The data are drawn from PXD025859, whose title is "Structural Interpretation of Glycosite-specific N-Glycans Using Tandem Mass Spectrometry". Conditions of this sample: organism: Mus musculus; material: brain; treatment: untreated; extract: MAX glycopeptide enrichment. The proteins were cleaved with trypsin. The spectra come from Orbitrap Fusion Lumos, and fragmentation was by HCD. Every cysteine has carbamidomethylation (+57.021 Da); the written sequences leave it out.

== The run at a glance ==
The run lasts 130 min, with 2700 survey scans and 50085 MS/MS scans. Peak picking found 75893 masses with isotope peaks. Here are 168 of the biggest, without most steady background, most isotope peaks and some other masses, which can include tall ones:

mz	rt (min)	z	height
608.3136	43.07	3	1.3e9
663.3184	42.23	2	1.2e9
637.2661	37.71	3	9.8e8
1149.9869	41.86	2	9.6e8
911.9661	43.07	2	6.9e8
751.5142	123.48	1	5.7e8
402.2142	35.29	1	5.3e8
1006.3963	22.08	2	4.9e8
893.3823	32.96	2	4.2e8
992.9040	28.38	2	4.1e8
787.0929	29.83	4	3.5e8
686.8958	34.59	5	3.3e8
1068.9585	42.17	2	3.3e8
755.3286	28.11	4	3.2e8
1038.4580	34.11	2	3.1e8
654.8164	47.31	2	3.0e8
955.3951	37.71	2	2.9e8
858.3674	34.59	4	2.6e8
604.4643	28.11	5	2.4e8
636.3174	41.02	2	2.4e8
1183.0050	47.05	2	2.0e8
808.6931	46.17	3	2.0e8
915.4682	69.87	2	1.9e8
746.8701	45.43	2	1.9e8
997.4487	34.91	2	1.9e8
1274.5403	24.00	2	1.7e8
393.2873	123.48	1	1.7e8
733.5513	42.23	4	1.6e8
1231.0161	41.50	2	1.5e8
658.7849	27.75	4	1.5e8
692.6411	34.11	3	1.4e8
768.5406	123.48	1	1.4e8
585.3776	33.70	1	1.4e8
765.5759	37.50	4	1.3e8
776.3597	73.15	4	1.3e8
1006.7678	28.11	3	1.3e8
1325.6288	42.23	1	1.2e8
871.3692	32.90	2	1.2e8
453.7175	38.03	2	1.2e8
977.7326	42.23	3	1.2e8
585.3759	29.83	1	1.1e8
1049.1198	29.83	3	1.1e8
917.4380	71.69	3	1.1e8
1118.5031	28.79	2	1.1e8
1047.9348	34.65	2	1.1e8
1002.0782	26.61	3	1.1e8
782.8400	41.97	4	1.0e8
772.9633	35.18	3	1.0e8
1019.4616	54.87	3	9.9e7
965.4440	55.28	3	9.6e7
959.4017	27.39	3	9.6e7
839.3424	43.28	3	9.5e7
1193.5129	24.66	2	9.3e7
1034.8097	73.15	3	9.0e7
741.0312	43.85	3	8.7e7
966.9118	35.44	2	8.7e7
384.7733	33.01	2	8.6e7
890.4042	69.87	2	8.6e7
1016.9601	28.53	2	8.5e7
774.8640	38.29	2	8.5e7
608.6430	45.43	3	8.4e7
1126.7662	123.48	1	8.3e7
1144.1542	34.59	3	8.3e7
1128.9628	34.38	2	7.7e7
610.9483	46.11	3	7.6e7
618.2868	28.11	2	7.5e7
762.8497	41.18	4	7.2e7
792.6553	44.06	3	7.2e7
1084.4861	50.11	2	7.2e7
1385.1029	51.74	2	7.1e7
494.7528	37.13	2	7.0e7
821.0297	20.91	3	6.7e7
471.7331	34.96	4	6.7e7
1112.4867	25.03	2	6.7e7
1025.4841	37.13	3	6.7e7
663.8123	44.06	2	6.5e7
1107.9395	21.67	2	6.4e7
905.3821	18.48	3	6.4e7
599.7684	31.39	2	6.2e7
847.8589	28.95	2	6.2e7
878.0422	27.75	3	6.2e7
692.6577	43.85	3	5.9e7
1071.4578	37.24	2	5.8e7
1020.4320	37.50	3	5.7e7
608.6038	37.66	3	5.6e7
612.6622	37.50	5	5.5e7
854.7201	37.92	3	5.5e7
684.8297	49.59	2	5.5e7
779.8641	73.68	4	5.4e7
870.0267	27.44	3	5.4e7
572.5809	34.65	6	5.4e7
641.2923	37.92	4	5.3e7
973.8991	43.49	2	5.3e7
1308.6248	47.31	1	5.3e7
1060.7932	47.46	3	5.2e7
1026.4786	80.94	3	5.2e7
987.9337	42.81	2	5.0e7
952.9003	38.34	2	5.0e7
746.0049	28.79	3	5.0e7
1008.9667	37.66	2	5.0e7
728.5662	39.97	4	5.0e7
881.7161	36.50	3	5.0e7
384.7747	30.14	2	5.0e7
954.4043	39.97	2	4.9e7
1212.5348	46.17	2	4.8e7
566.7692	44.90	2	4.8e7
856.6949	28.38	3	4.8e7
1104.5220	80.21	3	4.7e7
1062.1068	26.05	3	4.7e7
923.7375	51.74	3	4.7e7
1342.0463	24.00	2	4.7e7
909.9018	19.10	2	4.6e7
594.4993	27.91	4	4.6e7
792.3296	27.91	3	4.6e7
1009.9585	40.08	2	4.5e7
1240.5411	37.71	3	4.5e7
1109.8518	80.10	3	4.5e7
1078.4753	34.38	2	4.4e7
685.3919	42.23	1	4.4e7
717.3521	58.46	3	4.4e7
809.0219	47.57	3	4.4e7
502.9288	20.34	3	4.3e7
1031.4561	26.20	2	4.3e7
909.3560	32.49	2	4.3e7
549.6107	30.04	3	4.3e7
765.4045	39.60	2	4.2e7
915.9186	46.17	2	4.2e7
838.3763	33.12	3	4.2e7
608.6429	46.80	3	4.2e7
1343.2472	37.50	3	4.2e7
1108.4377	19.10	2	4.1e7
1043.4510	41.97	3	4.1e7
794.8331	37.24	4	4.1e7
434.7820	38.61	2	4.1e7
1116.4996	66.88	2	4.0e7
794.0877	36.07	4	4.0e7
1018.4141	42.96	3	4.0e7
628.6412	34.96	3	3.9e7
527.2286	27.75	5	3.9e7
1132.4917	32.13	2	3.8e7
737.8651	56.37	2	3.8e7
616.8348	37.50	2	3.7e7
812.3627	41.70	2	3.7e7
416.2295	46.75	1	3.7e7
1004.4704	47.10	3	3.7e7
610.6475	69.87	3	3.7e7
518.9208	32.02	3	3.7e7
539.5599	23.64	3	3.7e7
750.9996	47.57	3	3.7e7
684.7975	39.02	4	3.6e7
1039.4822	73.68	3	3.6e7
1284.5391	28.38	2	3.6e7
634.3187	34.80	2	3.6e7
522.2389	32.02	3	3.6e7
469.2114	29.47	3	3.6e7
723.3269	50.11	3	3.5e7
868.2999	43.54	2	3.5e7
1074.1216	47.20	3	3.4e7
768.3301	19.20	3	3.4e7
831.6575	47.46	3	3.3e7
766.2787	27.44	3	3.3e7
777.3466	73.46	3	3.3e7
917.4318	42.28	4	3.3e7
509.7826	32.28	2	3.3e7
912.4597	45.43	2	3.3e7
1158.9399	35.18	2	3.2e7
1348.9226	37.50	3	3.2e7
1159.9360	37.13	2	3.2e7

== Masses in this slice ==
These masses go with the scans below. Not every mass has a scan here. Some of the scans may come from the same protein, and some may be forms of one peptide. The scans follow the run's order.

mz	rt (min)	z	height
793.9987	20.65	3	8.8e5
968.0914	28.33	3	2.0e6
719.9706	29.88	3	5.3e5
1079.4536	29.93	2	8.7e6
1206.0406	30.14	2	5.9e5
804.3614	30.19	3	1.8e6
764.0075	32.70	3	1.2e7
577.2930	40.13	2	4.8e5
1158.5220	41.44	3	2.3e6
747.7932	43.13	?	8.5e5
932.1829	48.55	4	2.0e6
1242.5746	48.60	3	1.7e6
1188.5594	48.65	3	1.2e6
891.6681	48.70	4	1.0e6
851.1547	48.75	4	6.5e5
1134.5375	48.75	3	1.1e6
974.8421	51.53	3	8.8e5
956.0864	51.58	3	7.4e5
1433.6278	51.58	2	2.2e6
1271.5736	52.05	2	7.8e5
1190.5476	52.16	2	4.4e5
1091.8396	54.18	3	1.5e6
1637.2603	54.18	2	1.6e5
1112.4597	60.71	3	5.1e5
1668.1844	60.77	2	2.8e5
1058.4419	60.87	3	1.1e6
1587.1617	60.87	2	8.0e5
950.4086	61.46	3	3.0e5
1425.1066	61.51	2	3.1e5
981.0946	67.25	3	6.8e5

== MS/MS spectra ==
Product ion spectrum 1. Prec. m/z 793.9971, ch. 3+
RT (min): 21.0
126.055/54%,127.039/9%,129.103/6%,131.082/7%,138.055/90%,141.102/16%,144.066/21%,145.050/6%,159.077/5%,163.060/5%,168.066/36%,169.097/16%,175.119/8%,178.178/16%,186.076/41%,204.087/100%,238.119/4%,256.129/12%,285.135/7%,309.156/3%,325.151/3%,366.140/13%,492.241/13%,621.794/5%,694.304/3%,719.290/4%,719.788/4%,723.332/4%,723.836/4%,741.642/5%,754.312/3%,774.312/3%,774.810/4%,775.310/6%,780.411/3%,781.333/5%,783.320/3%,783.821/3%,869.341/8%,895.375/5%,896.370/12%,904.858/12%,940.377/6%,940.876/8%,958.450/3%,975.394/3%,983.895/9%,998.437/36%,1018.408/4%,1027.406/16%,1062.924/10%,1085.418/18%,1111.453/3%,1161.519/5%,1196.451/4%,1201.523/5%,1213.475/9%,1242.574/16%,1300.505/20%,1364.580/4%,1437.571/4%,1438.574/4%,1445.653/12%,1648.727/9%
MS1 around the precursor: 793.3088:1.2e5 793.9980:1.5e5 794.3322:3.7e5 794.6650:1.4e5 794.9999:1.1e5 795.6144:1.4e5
Peptide call: SAPASSAAGDQHSQGSCSSDSTER (99%)
Explained peaks: 175.119 = y1; 492.241 = y4; 694.304 = y6; 781.333 = y7; 1085.418 = y10; 1213.475 = y11; 1300.505 = y12; 1437.571 = y13; 719.290 = y13++; 783.320 = y14++; 869.341 = y16++; 904.858 = y17++; 940.377 = y18++; 983.895 = y19++; 1027.406 = y20++; 1062.924 = y21++; 1111.453 = y22++; 159.077 = b2; 256.129 = b3; 1196.451 = y11-NH3; 774.312 = y14-H2O++; 774.810 = y14-NH3++; 1018.408 = y20-H2O++; 238.119 = b3-H2O; 309.156 = b4-H2O; 131.082 = a2; 719.788 = y13++ M+1; 775.310 = y14-NH3++ M+1; 783.821 = y14++ M+1; 940.876 = y18++ M+1; 1438.574 = y13 M+1

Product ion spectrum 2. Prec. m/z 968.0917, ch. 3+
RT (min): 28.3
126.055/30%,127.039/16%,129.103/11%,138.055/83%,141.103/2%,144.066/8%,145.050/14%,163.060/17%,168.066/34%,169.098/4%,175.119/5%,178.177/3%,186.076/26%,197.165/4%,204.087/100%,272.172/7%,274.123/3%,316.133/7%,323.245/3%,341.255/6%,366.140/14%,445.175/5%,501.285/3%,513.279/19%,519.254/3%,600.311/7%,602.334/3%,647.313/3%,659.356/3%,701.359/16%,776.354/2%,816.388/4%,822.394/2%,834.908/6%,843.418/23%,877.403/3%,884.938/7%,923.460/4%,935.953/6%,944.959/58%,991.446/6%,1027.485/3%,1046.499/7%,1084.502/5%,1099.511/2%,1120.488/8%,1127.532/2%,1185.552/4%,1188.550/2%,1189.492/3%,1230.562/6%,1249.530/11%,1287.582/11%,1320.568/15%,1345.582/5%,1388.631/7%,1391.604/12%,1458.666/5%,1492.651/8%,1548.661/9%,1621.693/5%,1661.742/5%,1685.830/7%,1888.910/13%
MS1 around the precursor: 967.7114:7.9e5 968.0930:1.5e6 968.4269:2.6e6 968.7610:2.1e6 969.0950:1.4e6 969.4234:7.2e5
Peptide call: KVICTGPN(+1216.42)DTSPGSPR (90%)
Explained peaks: 175.119 = y1; 272.172 = y2; 513.279 = y5; 600.311 = y6; 701.359 = y7; 816.388 = y8; 1027.485 = y10; 1084.502 = y11; 1185.552 = y12; 1345.582 = y13; 1458.666 = y14; 341.255 = b3; 501.285 = b4; 602.334 = b5; 659.356 = b6; 323.245 = b3-H2O; 138.055 = oxonium HexNAc fragment; 144.066 = oxonium HexNAc fragment; 168.066 = oxonium HexNAc-2H2O; 186.076 = oxonium HexNAc-H2O; 204.087 = oxonium HexNAc; 366.140 = oxonium HexHexNAc; 843.418 = Y0++; 944.959 = Y1++; 1046.499 = Y2++; 1127.532 = Y3++; 1685.830 = Y0; 1888.910 = Y1; 274.123 = int IC

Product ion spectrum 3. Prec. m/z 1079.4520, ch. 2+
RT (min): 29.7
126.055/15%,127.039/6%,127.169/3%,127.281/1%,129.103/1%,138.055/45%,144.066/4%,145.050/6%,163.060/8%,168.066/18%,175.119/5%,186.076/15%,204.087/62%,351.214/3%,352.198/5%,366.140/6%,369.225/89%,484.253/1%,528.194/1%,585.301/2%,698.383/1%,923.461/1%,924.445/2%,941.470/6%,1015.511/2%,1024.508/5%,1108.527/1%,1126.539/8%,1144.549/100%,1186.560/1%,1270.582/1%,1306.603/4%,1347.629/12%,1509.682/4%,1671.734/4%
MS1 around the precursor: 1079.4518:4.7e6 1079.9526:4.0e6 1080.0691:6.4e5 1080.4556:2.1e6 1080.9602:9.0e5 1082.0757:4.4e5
Peptide call: EN(+1216.42)ITDPPR (90%)
Explained peaks: 175.119 = y1; 369.225 = y3; 484.253 = y4; 585.301 = y5; 698.383 = y6; 351.214 = y3-H2O; 352.198 = y3-NH3; 138.055 = oxonium HexNAc fragment; 144.066 = oxonium HexNAc fragment; 168.066 = oxonium HexNAc-2H2O; 186.076 = oxonium HexNAc-H2O; 204.087 = oxonium HexNAc; 366.140 = oxonium HexHexNAc; 528.194 = oxonium Hex2HexNAc; 941.470 = Y0; 1144.549 = Y1; 1347.629 = Y2; 1509.682 = Y3; 1671.734 = Y4

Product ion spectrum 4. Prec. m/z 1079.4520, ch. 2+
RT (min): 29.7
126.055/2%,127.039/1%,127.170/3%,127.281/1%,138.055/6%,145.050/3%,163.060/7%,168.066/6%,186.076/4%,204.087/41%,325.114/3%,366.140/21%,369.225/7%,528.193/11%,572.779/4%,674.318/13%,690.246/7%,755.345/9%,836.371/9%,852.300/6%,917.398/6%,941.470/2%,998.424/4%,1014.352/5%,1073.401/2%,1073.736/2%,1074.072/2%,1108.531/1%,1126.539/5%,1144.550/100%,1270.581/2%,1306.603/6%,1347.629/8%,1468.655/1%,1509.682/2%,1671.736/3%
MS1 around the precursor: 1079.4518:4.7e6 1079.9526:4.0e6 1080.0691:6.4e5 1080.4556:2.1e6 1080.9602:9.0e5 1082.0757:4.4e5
Peptide call: none found

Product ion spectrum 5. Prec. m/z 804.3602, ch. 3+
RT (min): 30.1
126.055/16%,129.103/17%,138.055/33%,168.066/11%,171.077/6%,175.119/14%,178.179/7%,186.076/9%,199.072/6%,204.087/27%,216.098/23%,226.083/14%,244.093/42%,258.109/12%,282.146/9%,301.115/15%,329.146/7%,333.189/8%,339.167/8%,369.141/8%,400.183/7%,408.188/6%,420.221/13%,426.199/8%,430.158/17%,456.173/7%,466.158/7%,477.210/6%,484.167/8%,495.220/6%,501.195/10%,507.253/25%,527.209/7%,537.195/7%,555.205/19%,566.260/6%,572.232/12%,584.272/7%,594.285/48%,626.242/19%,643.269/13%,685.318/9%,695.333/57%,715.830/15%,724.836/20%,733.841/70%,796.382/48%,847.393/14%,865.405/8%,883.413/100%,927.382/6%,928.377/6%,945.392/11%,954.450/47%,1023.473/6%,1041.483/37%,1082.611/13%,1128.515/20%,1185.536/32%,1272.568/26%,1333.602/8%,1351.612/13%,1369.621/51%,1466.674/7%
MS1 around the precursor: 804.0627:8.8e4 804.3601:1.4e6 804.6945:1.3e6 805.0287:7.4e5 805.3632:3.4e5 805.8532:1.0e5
Peptide call: NEGEAAASTGGPPSGSSASTTSSSSAR (99%)
Explained peaks: 175.119 = y1; 333.189 = y3; 420.221 = y4; 507.253 = y5; 594.285 = y6; 695.333 = y7; 796.382 = y8; 883.413 = y9; 954.450 = y10; 1041.483 = y11; 1128.515 = y12; 1185.536 = y13; 1272.568 = y14; 1369.621 = y15; 685.318 = y15++; 1466.674 = y16; 733.841 = y16++; 244.093 = b2; 301.115 = b3; 430.158 = b4; 501.195 = b5; 572.232 = b6; 643.269 = b7; 945.392 = b11; 339.167 = y7-H2O++; 865.405 = y9-H2O; 1023.473 = y11-H2O; 584.272 = y13-H2O++; 1351.612 = y15-H2O; 724.836 = y16-H2O++; 226.083 = b2-H2O; 484.167 = b5-NH3; 555.205 = b6-NH3; 626.242 = b7-NH3; 927.382 = b11-H2O; 216.098 = a2; 258.109 = int GEA; 282.146 = int PPS; 329.146 = int GEAA; 426.199 = int PPSGS

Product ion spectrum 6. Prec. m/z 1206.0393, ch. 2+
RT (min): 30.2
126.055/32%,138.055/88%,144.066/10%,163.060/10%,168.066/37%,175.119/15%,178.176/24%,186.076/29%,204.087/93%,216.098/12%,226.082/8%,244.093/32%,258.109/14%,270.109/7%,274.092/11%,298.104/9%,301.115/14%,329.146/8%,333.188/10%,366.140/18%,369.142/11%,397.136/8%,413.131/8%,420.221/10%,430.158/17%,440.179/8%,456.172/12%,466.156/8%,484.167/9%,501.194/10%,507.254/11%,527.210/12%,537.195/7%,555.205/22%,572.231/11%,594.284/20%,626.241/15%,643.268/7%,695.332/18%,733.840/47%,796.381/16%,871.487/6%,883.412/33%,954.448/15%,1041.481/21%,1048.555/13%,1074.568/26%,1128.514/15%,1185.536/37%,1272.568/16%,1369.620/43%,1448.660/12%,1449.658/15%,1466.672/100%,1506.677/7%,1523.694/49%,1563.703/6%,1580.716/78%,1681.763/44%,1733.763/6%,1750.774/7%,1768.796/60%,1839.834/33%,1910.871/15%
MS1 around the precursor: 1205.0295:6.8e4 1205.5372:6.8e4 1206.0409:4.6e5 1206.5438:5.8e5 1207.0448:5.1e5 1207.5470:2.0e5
Same neutral mass as scan 5, at another charge and at about the same time. Shared peaks include that scan's y10, y11, y12, y13, y14, y15, y16 and y16++.
Peptide call: NEGEAAASTGGPPSGSSASTTSSSSAR (99%)
Explained peaks: 175.119 = y1; 333.188 = y3; 420.221 = y4; 507.254 = y5; 594.284 = y6; 695.332 = y7; 796.381 = y8; 883.412 = y9; 954.448 = y10; 1041.481 = y11; 1128.514 = y12; 1185.536 = y13; 1272.568 = y14; 1369.620 = y15; 1466.672 = y16; 733.840 = y16++; 1523.694 = y17; 1580.716 = y18; 1681.763 = y19; 1768.796 = y20; 1839.834 = y21; 1910.871 = y22; 244.093 = b2; 301.115 = b3; 430.158 = b4; 501.194 = b5; 572.231 = b6; 643.268 = b7; 1448.660 = y16-H2O; 1449.658 = y16-NH3; 1506.677 = y17-NH3; 1563.703 = y18-NH3; 1750.774 = y20-H2O; 226.082 = b2-H2O; 413.131 = b4-NH3; 484.167 = b5-NH3; 555.205 = b6-NH3; 626.241 = b7-NH3; 216.098 = a2; 258.109 = int GEA; 329.146 = int GEAA

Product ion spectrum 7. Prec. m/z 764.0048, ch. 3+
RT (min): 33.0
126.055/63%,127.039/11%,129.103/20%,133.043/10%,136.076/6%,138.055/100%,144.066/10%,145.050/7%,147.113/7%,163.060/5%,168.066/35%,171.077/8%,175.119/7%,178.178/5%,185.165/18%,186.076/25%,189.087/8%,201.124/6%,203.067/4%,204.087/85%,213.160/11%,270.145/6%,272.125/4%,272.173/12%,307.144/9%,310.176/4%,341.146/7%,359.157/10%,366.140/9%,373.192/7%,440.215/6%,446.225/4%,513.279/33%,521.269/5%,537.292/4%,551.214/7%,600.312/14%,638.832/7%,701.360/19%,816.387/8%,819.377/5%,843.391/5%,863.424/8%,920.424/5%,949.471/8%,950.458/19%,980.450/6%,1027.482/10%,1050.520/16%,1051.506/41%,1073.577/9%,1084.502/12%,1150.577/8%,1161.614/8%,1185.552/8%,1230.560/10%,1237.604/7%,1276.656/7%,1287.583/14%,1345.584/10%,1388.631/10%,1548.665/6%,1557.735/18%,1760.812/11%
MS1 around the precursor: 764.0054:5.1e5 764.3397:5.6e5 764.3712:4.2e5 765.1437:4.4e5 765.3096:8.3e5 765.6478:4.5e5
Peptide call: VICTGPN(+730.26)DTSPGSPR as its M+2 isotope (90%)
Explained peaks: 175.119 = y1; 272.173 = y2; 513.279 = y5; 600.312 = y6; 701.360 = y7; 816.387 = y8; 1027.482 = y10; 1084.502 = y11; 1185.552 = y12; 1345.584 = y13; 213.160 = b2; 373.192 = b3; 185.165 = a2; 138.055 = oxonium HexNAc fragment; 144.066 = oxonium HexNAc fragment; 168.066 = oxonium HexNAc-2H2O; 186.076 = oxonium HexNAc-H2O; 204.087 = oxonium HexNAc; 366.140 = oxonium HexHexNAc; 1557.735 = Y0; 1760.812 = Y1; 171.077 = int TS-H2O; 189.087 = int TS; 133.043 = C(cam) immonium

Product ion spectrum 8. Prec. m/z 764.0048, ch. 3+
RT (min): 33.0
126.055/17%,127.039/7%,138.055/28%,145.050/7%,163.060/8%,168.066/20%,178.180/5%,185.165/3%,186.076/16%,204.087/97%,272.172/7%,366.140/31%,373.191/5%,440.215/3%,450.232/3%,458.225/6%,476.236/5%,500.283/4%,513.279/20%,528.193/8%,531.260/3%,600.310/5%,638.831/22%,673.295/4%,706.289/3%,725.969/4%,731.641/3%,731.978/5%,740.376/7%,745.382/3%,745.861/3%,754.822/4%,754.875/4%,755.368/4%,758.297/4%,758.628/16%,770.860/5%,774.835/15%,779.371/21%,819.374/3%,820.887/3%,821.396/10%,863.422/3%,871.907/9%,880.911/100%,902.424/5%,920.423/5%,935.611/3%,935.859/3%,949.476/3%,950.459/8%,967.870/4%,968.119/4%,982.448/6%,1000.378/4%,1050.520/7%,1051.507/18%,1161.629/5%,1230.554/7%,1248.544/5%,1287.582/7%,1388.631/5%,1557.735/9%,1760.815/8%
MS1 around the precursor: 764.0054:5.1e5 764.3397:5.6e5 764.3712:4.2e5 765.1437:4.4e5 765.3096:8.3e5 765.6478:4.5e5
Peptide call: VICTGPN(+730.26)DTSPGSPR as its M+2 isotope (90%)
Explained peaks: 272.172 = y2; 513.279 = y5; 600.310 = y6; 673.295 = y13++; 373.191 = b3; 531.260 = b5; 185.165 = a2; 138.055 = oxonium HexNAc fragment; 168.066 = oxonium HexNAc-2H2O; 186.076 = oxonium HexNAc-H2O; 204.087 = oxonium HexNAc; 366.140 = oxonium HexHexNAc; 528.193 = oxonium Hex2HexNAc; 779.371 = Y0++; 880.911 = Y1++; 982.448 = Y2++; 1557.735 = Y0; 1760.815 = Y1

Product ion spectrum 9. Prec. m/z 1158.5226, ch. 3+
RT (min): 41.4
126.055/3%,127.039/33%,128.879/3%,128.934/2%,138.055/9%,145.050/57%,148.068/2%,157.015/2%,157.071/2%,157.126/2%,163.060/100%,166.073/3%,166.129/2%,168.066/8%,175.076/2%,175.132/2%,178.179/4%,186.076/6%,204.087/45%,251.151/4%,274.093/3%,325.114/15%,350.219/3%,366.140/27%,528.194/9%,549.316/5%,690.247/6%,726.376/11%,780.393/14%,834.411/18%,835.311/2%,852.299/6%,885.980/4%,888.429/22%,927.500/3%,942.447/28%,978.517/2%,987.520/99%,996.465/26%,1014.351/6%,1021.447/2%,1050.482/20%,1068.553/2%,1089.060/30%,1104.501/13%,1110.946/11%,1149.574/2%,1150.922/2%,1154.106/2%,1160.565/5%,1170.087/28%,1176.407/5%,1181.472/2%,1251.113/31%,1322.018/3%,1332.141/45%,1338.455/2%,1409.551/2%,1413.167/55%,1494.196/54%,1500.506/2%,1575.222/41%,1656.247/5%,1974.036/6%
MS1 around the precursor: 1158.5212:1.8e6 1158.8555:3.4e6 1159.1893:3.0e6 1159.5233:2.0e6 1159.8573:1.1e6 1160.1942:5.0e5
Peptide call: LHVAQPEN(+1702.58)DSHVALLK (90%)
Explained peaks: 251.151 = b2; 350.219 = b3; 549.316 = b5; 978.517 = y9-H2O; 138.055 = oxonium HexNAc fragment; 168.066 = oxonium HexNAc-2H2O; 186.076 = oxonium HexNAc-H2O; 204.087 = oxonium HexNAc; 366.140 = oxonium HexHexNAc; 528.194 = oxonium Hex2HexNAc; 726.376 = Y2+++; 780.393 = Y3+++; 834.411 = Y4+++; 885.980 = Y0++; 888.429 = Y5+++; 987.520 = Y1++; 1089.060 = Y2++; 1170.087 = Y3++; 1251.113 = Y4++; 1332.141 = Y5++; 1974.036 = Y1

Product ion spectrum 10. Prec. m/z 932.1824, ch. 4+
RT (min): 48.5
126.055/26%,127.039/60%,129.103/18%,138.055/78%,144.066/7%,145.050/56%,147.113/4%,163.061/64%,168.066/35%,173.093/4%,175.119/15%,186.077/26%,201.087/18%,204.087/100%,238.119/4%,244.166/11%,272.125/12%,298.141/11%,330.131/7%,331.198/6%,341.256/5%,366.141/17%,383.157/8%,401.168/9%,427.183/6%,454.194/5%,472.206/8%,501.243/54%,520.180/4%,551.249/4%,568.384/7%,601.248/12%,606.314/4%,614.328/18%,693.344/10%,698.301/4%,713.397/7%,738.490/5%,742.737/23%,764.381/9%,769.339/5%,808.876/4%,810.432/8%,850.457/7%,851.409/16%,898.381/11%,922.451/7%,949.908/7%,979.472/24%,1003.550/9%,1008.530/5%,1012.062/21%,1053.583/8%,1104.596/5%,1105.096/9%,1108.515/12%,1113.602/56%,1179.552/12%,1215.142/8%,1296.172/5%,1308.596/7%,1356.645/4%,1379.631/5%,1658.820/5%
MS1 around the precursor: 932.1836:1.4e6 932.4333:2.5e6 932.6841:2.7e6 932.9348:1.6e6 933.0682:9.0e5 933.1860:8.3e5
Peptide call: KLVQVGIYNGTHVIPNDR plus an N-glycan near 1703 Da; its composition is open (90%)
Explained peaks: 175.119 = y1; 501.243 = y4; 614.328 = y5; 713.397 = y6; 850.457 = y7; 1008.530 = y9; 341.256 = b3; 568.384 = b5; 738.490 = b7; 138.055 = oxonium HexNAc fragment; 144.066 = oxonium HexNAc fragment; 168.066 = oxonium HexNAc-2H2O; 186.077 = oxonium HexNAc-H2O; 204.087 = oxonium HexNAc; 366.141 = oxonium HexHexNAc; 742.737 = Y1+++; 810.432 = Y2+++; 1012.062 = Y0++; 1113.602 = Y1++; 1215.142 = Y2++; 1296.172 = Y3++

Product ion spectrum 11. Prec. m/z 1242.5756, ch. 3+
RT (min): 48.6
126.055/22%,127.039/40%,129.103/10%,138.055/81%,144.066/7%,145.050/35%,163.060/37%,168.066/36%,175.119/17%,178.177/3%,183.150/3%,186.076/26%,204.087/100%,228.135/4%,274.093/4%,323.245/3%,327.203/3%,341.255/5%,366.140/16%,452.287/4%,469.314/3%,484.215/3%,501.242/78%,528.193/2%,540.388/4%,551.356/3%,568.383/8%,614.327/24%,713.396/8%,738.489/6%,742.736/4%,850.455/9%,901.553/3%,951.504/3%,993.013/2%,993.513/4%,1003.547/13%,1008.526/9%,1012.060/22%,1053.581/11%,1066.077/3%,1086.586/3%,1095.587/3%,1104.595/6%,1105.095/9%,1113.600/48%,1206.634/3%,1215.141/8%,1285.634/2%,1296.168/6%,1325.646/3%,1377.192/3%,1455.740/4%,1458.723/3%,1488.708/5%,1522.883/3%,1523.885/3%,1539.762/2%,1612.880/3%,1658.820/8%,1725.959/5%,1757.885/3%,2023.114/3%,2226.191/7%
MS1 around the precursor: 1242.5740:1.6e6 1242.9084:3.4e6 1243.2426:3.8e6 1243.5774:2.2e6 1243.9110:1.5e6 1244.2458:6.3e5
Peptide call: KLVQVGIYN(+1702.58)GTHVIPNDR (90%)
Explained peaks: 175.119 = y1; 501.242 = y4; 614.327 = y5; 713.396 = y6; 850.455 = y7; 951.504 = y8; 1008.526 = y9; 1285.634 = y11; 1455.740 = y13; 341.255 = b3; 469.314 = b4; 568.383 = b5; 738.489 = b7; 901.553 = b8; 1522.883 = b14; 484.215 = y4-NH3; 323.245 = b3-H2O; 452.287 = b4-NH3; 551.356 = b5-NH3; 540.388 = a5; 138.055 = oxonium HexNAc fragment; 144.066 = oxonium HexNAc fragment; 168.066 = oxonium HexNAc-2H2O; 186.076 = oxonium HexNAc-H2O; 204.087 = oxonium HexNAc; 366.140 = oxonium HexHexNAc; 528.193 = oxonium Hex2HexNAc; 742.736 = Y1+++; 1012.060 = Y0++; 1113.600 = Y1++; 1215.141 = Y2++; 1296.168 = Y3++; 1377.192 = Y4++; 2023.114 = Y0; 2226.191 = Y1; 228.135 = int VQ; 327.203 = int VQV; 1523.885 = b14 M+1

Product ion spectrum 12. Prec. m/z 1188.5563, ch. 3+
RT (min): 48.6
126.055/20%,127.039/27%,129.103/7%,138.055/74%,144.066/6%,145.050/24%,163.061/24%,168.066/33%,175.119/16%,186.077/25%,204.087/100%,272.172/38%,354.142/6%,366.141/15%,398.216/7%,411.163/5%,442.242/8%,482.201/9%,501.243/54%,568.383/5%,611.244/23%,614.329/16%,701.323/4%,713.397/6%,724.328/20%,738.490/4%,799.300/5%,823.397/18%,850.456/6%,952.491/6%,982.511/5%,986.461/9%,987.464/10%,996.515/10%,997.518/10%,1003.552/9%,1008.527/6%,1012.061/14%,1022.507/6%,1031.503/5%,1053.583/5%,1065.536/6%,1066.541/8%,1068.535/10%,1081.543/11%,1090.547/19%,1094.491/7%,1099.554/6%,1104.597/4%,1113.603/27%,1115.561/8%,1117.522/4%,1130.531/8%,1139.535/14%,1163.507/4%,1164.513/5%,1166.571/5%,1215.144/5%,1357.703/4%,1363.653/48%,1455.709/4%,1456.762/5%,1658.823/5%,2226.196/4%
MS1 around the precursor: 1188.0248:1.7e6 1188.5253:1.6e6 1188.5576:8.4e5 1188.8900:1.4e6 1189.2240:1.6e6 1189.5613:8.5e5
Peptide call: KLVQVGIYN(+1540.53)GTHVIPNDR (90%)
Explained peaks: 175.119 = y1; 501.243 = y4; 614.329 = y5; 713.397 = y6; 850.456 = y7; 1008.527 = y9; 568.383 = b5; 738.490 = b7; 138.055 = oxonium HexNAc fragment; 144.066 = oxonium HexNAc fragment; 168.066 = oxonium HexNAc-2H2O; 186.077 = oxonium HexNAc-H2O; 204.087 = oxonium HexNAc; 366.141 = oxonium HexHexNAc; 1012.061 = Y0++; 1113.603 = Y1++; 1215.144 = Y2++; 2226.196 = Y1

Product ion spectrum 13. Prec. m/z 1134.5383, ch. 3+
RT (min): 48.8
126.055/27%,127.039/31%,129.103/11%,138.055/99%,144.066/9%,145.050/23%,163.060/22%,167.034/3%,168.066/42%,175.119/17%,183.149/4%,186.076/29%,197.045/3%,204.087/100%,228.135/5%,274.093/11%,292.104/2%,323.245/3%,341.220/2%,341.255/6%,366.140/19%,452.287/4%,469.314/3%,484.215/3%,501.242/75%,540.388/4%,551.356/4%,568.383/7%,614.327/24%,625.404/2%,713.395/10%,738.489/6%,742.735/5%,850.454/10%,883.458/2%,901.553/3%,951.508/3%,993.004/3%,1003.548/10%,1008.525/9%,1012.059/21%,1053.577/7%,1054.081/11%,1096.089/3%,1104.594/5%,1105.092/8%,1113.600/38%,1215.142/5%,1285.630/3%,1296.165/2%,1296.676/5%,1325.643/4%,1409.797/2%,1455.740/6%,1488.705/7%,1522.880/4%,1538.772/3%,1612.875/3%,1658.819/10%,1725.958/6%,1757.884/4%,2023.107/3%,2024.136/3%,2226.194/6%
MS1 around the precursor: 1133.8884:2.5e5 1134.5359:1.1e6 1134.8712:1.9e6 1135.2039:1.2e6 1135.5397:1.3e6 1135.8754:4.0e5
Peptide call: KLVQVGIYNGTHVIPNDR plus an N-glycan near 1378 Da; its composition is open (90%)
Explained peaks: 175.119 = y1; 501.242 = y4; 614.327 = y5; 713.395 = y6; 850.454 = y7; 951.508 = y8; 1008.525 = y9; 1285.630 = y11; 1455.740 = y13; 341.255 = b3; 469.314 = b4; 568.383 = b5; 625.404 = b6; 738.489 = b7; 901.553 = b8; 1409.797 = b13; 1522.880 = b14; 484.215 = y4-NH3; 323.245 = b3-H2O; 452.287 = b4-NH3; 551.356 = b5-NH3; 540.388 = a5; 138.055 = oxonium HexNAc fragment; 144.066 = oxonium HexNAc fragment; 168.066 = oxonium HexNAc-2H2O; 186.076 = oxonium HexNAc-H2O; 204.087 = oxonium HexNAc; 366.140 = oxonium HexHexNAc; 742.735 = Y1+++; 1012.059 = Y0++; 1113.600 = Y1++; 1215.142 = Y2++; 1296.165 = Y3++; 2023.107 = Y0; 2226.194 = Y1; 228.135 = int VQ; 341.220 = int LVQ; 1296.676 = Y3++ M+1

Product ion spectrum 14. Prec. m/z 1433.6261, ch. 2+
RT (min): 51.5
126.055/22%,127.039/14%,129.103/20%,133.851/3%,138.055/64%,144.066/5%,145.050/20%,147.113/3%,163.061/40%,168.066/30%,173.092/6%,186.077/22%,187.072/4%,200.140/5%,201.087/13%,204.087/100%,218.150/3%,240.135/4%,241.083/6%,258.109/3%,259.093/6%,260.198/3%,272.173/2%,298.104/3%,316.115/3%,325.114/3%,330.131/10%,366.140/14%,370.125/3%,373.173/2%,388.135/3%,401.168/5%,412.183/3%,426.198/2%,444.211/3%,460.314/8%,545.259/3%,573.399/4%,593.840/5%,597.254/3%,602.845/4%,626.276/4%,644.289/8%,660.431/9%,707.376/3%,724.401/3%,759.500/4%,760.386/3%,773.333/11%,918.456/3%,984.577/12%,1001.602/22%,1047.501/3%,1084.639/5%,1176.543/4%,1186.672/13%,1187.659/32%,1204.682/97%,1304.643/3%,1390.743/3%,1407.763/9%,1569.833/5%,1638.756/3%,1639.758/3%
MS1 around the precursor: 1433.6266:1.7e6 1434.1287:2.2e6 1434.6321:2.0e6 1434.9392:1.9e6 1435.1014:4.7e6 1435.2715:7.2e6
Peptide call: QN(+1864.63)VSLSILK (90%)
Explained peaks: 147.113 = y1; 260.198 = y2; 460.314 = y4; 573.399 = y5; 660.431 = y6; 759.500 = y7; 129.103 = y1-H2O; 412.183 = b4-NH3; 724.401 = b7-H2O; 138.055 = oxonium HexNAc fragment; 144.066 = oxonium HexNAc fragment; 168.066 = oxonium HexNAc-2H2O; 186.077 = oxonium HexNAc-H2O; 204.087 = oxonium HexNAc; 366.140 = oxonium HexHexNAc; 602.845 = Y1++; 1001.602 = Y0; 1204.682 = Y1; 1407.763 = Y2

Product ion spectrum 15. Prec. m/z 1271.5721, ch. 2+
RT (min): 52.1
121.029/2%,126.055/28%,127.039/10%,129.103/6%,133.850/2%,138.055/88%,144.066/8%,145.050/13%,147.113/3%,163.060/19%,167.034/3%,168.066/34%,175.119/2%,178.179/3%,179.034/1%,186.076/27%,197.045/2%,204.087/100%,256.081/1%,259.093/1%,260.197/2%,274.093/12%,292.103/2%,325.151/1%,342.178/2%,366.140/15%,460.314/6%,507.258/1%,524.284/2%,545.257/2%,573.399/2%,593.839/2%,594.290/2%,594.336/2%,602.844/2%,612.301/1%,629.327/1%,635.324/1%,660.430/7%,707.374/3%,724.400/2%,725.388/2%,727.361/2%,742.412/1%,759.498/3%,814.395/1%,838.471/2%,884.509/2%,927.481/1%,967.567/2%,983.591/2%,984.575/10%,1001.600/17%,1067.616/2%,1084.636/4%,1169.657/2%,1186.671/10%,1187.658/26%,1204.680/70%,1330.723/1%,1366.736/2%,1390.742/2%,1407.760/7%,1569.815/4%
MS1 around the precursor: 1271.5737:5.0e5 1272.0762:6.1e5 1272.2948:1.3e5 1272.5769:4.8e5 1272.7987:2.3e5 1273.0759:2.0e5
Peptide call: QNVSLSILK with an N-glycan of about 1541 Da, composition not settled (90%)
Explained peaks: 147.113 = y1; 260.197 = y2; 460.314 = y4; 573.399 = y5; 660.430 = y6; 759.498 = y7; 342.178 = b3; 629.327 = b6; 742.412 = b7; 129.103 = y1-H2O; 325.151 = b3-NH3; 524.284 = b5-H2O; 612.301 = b6-NH3; 724.400 = b7-H2O; 725.388 = b7-NH3; 838.471 = b8-NH3; 138.055 = oxonium HexNAc fragment; 144.066 = oxonium HexNAc fragment; 168.066 = oxonium HexNAc-2H2O; 186.076 = oxonium HexNAc-H2O; 204.087 = oxonium HexNAc; 366.140 = oxonium HexHexNAc; 602.844 = Y1++; 1001.600 = Y0; 1204.680 = Y1; 1407.760 = Y2; 1569.815 = Y3

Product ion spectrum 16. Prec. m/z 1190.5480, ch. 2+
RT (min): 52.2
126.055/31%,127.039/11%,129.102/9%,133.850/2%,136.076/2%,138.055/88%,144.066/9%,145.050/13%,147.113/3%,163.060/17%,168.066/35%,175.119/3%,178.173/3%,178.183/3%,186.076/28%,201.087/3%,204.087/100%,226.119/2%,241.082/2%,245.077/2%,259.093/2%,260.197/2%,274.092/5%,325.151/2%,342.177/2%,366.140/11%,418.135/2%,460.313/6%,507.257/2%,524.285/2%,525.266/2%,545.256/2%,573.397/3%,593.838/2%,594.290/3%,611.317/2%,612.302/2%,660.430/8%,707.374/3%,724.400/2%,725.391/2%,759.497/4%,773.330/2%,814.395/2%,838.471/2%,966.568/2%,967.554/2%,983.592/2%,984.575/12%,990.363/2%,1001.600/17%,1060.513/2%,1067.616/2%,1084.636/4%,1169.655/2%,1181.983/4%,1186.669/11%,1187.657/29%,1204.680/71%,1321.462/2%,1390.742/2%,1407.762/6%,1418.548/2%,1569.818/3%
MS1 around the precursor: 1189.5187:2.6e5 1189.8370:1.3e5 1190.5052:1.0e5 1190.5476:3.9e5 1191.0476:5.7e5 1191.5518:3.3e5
Peptide call: QNVSLSILK carrying about 1378 Da of N-glycan of unsettled composition (90%)
Explained peaks: 147.113 = y1; 260.197 = y2; 460.313 = y4; 573.397 = y5; 660.430 = y6; 759.497 = y7; 342.177 = b3; 129.102 = y1-H2O; 325.151 = b3-NH3; 524.285 = b5-H2O; 525.266 = b5-NH3; 611.317 = b6-H2O; 612.302 = b6-NH3; 724.400 = b7-H2O; 725.391 = b7-NH3; 838.471 = b8-NH3; 138.055 = oxonium HexNAc fragment; 144.066 = oxonium HexNAc fragment; 168.066 = oxonium HexNAc-2H2O; 186.076 = oxonium HexNAc-H2O; 204.087 = oxonium HexNAc; 366.140 = oxonium HexHexNAc; 1001.600 = Y0; 1204.680 = Y1; 1407.762 = Y2; 1569.818 = Y3

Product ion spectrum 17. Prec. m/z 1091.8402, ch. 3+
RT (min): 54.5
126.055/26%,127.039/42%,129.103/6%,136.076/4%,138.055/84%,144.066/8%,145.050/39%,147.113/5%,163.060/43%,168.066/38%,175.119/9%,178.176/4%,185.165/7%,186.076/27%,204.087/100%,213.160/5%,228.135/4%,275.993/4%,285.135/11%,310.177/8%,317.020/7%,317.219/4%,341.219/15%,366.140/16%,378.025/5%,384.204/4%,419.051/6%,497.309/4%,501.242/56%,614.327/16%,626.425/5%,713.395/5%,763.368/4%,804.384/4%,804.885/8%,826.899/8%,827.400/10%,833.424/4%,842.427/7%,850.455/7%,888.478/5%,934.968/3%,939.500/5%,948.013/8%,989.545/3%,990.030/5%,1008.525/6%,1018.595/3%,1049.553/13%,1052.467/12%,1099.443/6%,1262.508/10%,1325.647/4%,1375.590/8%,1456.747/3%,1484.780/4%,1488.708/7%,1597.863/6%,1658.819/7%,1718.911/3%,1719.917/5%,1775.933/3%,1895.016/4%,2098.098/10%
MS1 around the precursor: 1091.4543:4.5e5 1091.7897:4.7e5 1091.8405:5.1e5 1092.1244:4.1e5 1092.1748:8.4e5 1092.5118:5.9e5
Peptide call: LVQVGIYN(+1378.48)GTHVIPNDR (90%)
Explained peaks: 175.119 = y1; 501.242 = y4; 614.327 = y5; 713.395 = y6; 850.455 = y7; 1008.525 = y9; 213.160 = b2; 341.219 = b3; 497.309 = b5; 833.424 = y7-NH3; 185.165 = a2; 138.055 = oxonium HexNAc fragment; 144.066 = oxonium HexNAc fragment; 168.066 = oxonium HexNAc-2H2O; 186.076 = oxonium HexNAc-H2O; 204.087 = oxonium HexNAc; 366.140 = oxonium HexHexNAc; 948.013 = Y0++; 1049.553 = Y1++; 1895.016 = Y0; 2098.098 = Y1; 228.135 = int VQ; 136.076 = Y immonium

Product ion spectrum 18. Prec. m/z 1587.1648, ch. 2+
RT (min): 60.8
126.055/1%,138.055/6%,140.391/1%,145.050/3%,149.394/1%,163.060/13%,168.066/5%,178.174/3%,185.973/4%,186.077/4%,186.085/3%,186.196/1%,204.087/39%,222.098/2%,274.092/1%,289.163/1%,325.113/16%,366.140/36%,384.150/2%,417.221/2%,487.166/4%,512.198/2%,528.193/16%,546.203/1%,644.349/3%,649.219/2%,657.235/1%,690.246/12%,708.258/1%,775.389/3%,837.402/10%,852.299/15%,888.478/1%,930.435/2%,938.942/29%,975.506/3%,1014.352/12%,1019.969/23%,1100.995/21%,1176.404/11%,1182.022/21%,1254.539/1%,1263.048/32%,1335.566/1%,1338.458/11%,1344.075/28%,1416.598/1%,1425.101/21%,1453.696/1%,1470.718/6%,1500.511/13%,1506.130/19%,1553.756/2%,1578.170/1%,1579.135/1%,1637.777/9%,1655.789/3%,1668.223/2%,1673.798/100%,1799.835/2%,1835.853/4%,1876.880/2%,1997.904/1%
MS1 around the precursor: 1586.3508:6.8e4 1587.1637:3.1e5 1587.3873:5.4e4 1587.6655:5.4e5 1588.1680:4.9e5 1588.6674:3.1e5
Peptide call: FANYSIMNLQNR with an N-glycan of about 1703 Da, composition not settled (90%)
Explained peaks: 289.163 = y2; 417.221 = y3; 644.349 = y5; 775.389 = y6; 888.478 = y7; 975.506 = y8; 138.055 = oxonium HexNAc fragment; 168.066 = oxonium HexNAc-2H2O; 186.077 = oxonium HexNAc-H2O; 204.087 = oxonium HexNAc; 366.140 = oxonium HexHexNAc; 528.193 = oxonium Hex2HexNAc; 837.402 = Y1++; 938.942 = Y2++; 1019.969 = Y3++; 1100.995 = Y4++; 1182.022 = Y5++; 1470.718 = Y0; 1673.798 = Y1; 1876.880 = Y2

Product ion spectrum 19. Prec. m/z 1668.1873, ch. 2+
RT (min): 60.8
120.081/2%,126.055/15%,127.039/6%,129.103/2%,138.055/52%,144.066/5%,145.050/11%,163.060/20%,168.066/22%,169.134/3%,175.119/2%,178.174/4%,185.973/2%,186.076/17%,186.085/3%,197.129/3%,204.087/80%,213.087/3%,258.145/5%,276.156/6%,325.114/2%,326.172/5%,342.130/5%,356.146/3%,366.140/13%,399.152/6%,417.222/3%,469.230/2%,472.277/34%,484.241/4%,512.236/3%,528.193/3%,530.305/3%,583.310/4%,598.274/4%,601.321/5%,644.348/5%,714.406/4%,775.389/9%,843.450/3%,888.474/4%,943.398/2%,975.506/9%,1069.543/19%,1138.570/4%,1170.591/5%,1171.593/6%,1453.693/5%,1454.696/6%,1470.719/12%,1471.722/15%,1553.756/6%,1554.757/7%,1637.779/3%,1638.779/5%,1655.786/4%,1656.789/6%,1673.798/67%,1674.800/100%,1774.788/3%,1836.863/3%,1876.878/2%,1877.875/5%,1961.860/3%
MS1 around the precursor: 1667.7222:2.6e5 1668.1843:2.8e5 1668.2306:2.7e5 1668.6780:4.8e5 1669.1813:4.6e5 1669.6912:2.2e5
Peptide call: FAN(+1864.63)YSIMNLQNR (90%)
Explained peaks: 175.119 = y1; 417.222 = y3; 530.305 = y4; 644.348 = y5; 775.389 = y6; 888.474 = y7; 975.506 = y8; 1138.570 = y9; 138.055 = oxonium HexNAc fragment; 144.066 = oxonium HexNAc fragment; 168.066 = oxonium HexNAc-2H2O; 186.076 = oxonium HexNAc-H2O; 204.087 = oxonium HexNAc; 366.140 = oxonium HexHexNAc; 528.193 = oxonium Hex2HexNAc; 1470.719 = Y0; 1673.798 = Y1; 1876.878 = Y2; 120.081 = F immonium; 1471.722 = Y0 M+1; 1674.800 = Y1 M+1; 1877.875 = Y2 M+1

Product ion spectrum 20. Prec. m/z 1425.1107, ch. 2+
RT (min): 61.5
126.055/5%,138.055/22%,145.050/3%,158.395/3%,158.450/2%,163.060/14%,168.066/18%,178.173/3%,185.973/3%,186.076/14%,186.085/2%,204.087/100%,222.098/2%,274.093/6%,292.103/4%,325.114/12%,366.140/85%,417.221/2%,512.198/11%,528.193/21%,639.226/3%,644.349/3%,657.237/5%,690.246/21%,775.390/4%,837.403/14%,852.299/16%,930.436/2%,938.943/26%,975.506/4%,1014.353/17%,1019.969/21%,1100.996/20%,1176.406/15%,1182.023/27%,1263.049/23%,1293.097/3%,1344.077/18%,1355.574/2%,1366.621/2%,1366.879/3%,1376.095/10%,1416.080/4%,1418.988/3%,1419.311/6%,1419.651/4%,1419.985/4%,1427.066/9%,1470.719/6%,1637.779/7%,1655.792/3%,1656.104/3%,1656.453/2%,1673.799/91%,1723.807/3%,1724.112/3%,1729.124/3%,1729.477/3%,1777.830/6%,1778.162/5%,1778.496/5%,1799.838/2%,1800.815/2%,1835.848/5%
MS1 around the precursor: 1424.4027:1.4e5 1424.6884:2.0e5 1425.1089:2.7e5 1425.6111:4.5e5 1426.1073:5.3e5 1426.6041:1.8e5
Peptide call: FANYSIMNLQNR carrying about 1378 Da of N-glycan of unsettled composition (90%)
Explained peaks: 417.221 = y3; 644.349 = y5; 775.390 = y6; 975.506 = y8; 138.055 = oxonium HexNAc fragment; 168.066 = oxonium HexNAc-2H2O; 186.076 = oxonium HexNAc-H2O; 204.087 = oxonium HexNAc; 366.140 = oxonium HexHexNAc; 528.193 = oxonium Hex2HexNAc; 837.403 = Y1++; 938.943 = Y2++; 1019.969 = Y3++; 1100.996 = Y4++; 1182.023 = Y5++; 1470.719 = Y0; 1673.799 = Y1

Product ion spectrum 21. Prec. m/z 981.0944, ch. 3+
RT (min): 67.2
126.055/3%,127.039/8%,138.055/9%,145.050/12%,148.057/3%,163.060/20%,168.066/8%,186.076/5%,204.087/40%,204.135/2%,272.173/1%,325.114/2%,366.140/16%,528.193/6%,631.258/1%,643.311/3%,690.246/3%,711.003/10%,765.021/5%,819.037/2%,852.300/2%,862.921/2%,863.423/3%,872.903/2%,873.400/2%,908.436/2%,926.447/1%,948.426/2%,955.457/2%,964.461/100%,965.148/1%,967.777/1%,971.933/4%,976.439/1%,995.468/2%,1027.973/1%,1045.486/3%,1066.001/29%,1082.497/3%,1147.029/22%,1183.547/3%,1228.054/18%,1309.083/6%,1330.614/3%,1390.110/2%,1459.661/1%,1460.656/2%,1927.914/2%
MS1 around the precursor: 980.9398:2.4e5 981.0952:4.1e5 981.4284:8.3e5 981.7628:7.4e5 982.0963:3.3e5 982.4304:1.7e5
Peptide call: no peptide assigned

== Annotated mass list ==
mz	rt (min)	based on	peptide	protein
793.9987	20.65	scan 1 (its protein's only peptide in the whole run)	SAPASSAAGDQHSQGSCSSDSTER	Yaf2 (rests on one peptide)
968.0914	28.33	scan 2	KVICTGPN(+1216.42)DTSPGSPR	Grin1
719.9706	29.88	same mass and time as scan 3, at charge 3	EN(+1216.42)ITDPPR	Grin1
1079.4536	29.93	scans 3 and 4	EN(+1216.42)ITDPPR	Grin1
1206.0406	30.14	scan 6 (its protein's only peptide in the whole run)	NEGEAAASTGGPPSGSSASTTSSSSAR	Cdk5r2 (rests on one peptide)
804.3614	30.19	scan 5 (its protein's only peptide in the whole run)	NEGEAAASTGGPPSGSSASTTSSSSAR	Cdk5r2 (rests on one peptide)
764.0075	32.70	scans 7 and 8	VICTGPN(+730.26)DTSPGSPR as its M+2 isotope	Grin1
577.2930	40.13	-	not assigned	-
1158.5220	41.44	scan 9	LHVAQPEN(+1702.58)DSHVALLK	Pgap1
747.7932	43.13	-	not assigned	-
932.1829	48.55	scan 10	KLVQVGIYNGTHVIPNDR carrying about 1703 Da of N-glycan of unsettled composition	Grin1
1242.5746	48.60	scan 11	KLVQVGIYN(+1702.58)GTHVIPNDR	Grin1
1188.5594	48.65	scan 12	KLVQVGIYN(+1540.53)GTHVIPNDR	Grin1
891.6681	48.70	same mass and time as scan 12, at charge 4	KLVQVGIYN(+1540.53)GTHVIPNDR	Grin1
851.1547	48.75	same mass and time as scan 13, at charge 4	KLVQVGIYNGTHVIPNDR carrying about 1378 Da of N-glycan of unsettled composition	Grin1
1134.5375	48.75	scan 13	KLVQVGIYNGTHVIPNDR plus an N-glycan near 1378 Da; its composition is open	Grin1
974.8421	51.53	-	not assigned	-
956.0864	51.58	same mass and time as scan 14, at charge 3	QN(+1864.63)VSLSILK	Grin1
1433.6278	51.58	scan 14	QN(+1864.63)VSLSILK	Grin1
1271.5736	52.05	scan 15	QNVSLSILK carrying about 1541 Da of N-glycan of unsettled composition	Grin1
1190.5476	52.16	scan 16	QNVSLSILK carrying about 1378 Da of N-glycan of unsettled composition	Grin1
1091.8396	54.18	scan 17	LVQVGIYN(+1378.48)GTHVIPNDR	Grin1
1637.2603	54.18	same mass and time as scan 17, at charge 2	LVQVGIYN(+1378.48)GTHVIPNDR	Grin1
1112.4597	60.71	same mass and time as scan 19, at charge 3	FAN(+1864.63)YSIMNLQNR	Grin1
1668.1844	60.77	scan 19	FAN(+1864.63)YSIMNLQNR	Grin1
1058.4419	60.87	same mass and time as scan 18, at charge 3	FANYSIMNLQNR plus an N-glycan near 1703 Da; its composition is open	Grin1
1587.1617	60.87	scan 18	FANYSIMNLQNR with an N-glycan of about 1703 Da, composition not settled	Grin1
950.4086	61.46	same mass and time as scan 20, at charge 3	FANYSIMNLQNR, glycosylated (about 1378 Da of glycan, composition uncertain)	Grin1
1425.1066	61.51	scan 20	FANYSIMNLQNR, glycosylated (about 1378 Da of glycan, composition uncertain)	Grin1
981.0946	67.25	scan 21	not assigned	-

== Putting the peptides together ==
- Scans 2, 3, 7, 8, 10, 11, 12, 13, 14, 15, 16, 17, 18, 19 and 20: 7 peptides of Glutamate receptor ionotropic, NMDA 1 (Grin1, P35438). These scans cover residues 299-306, 348-377, 433-448 and 770-778 of its 938 residues.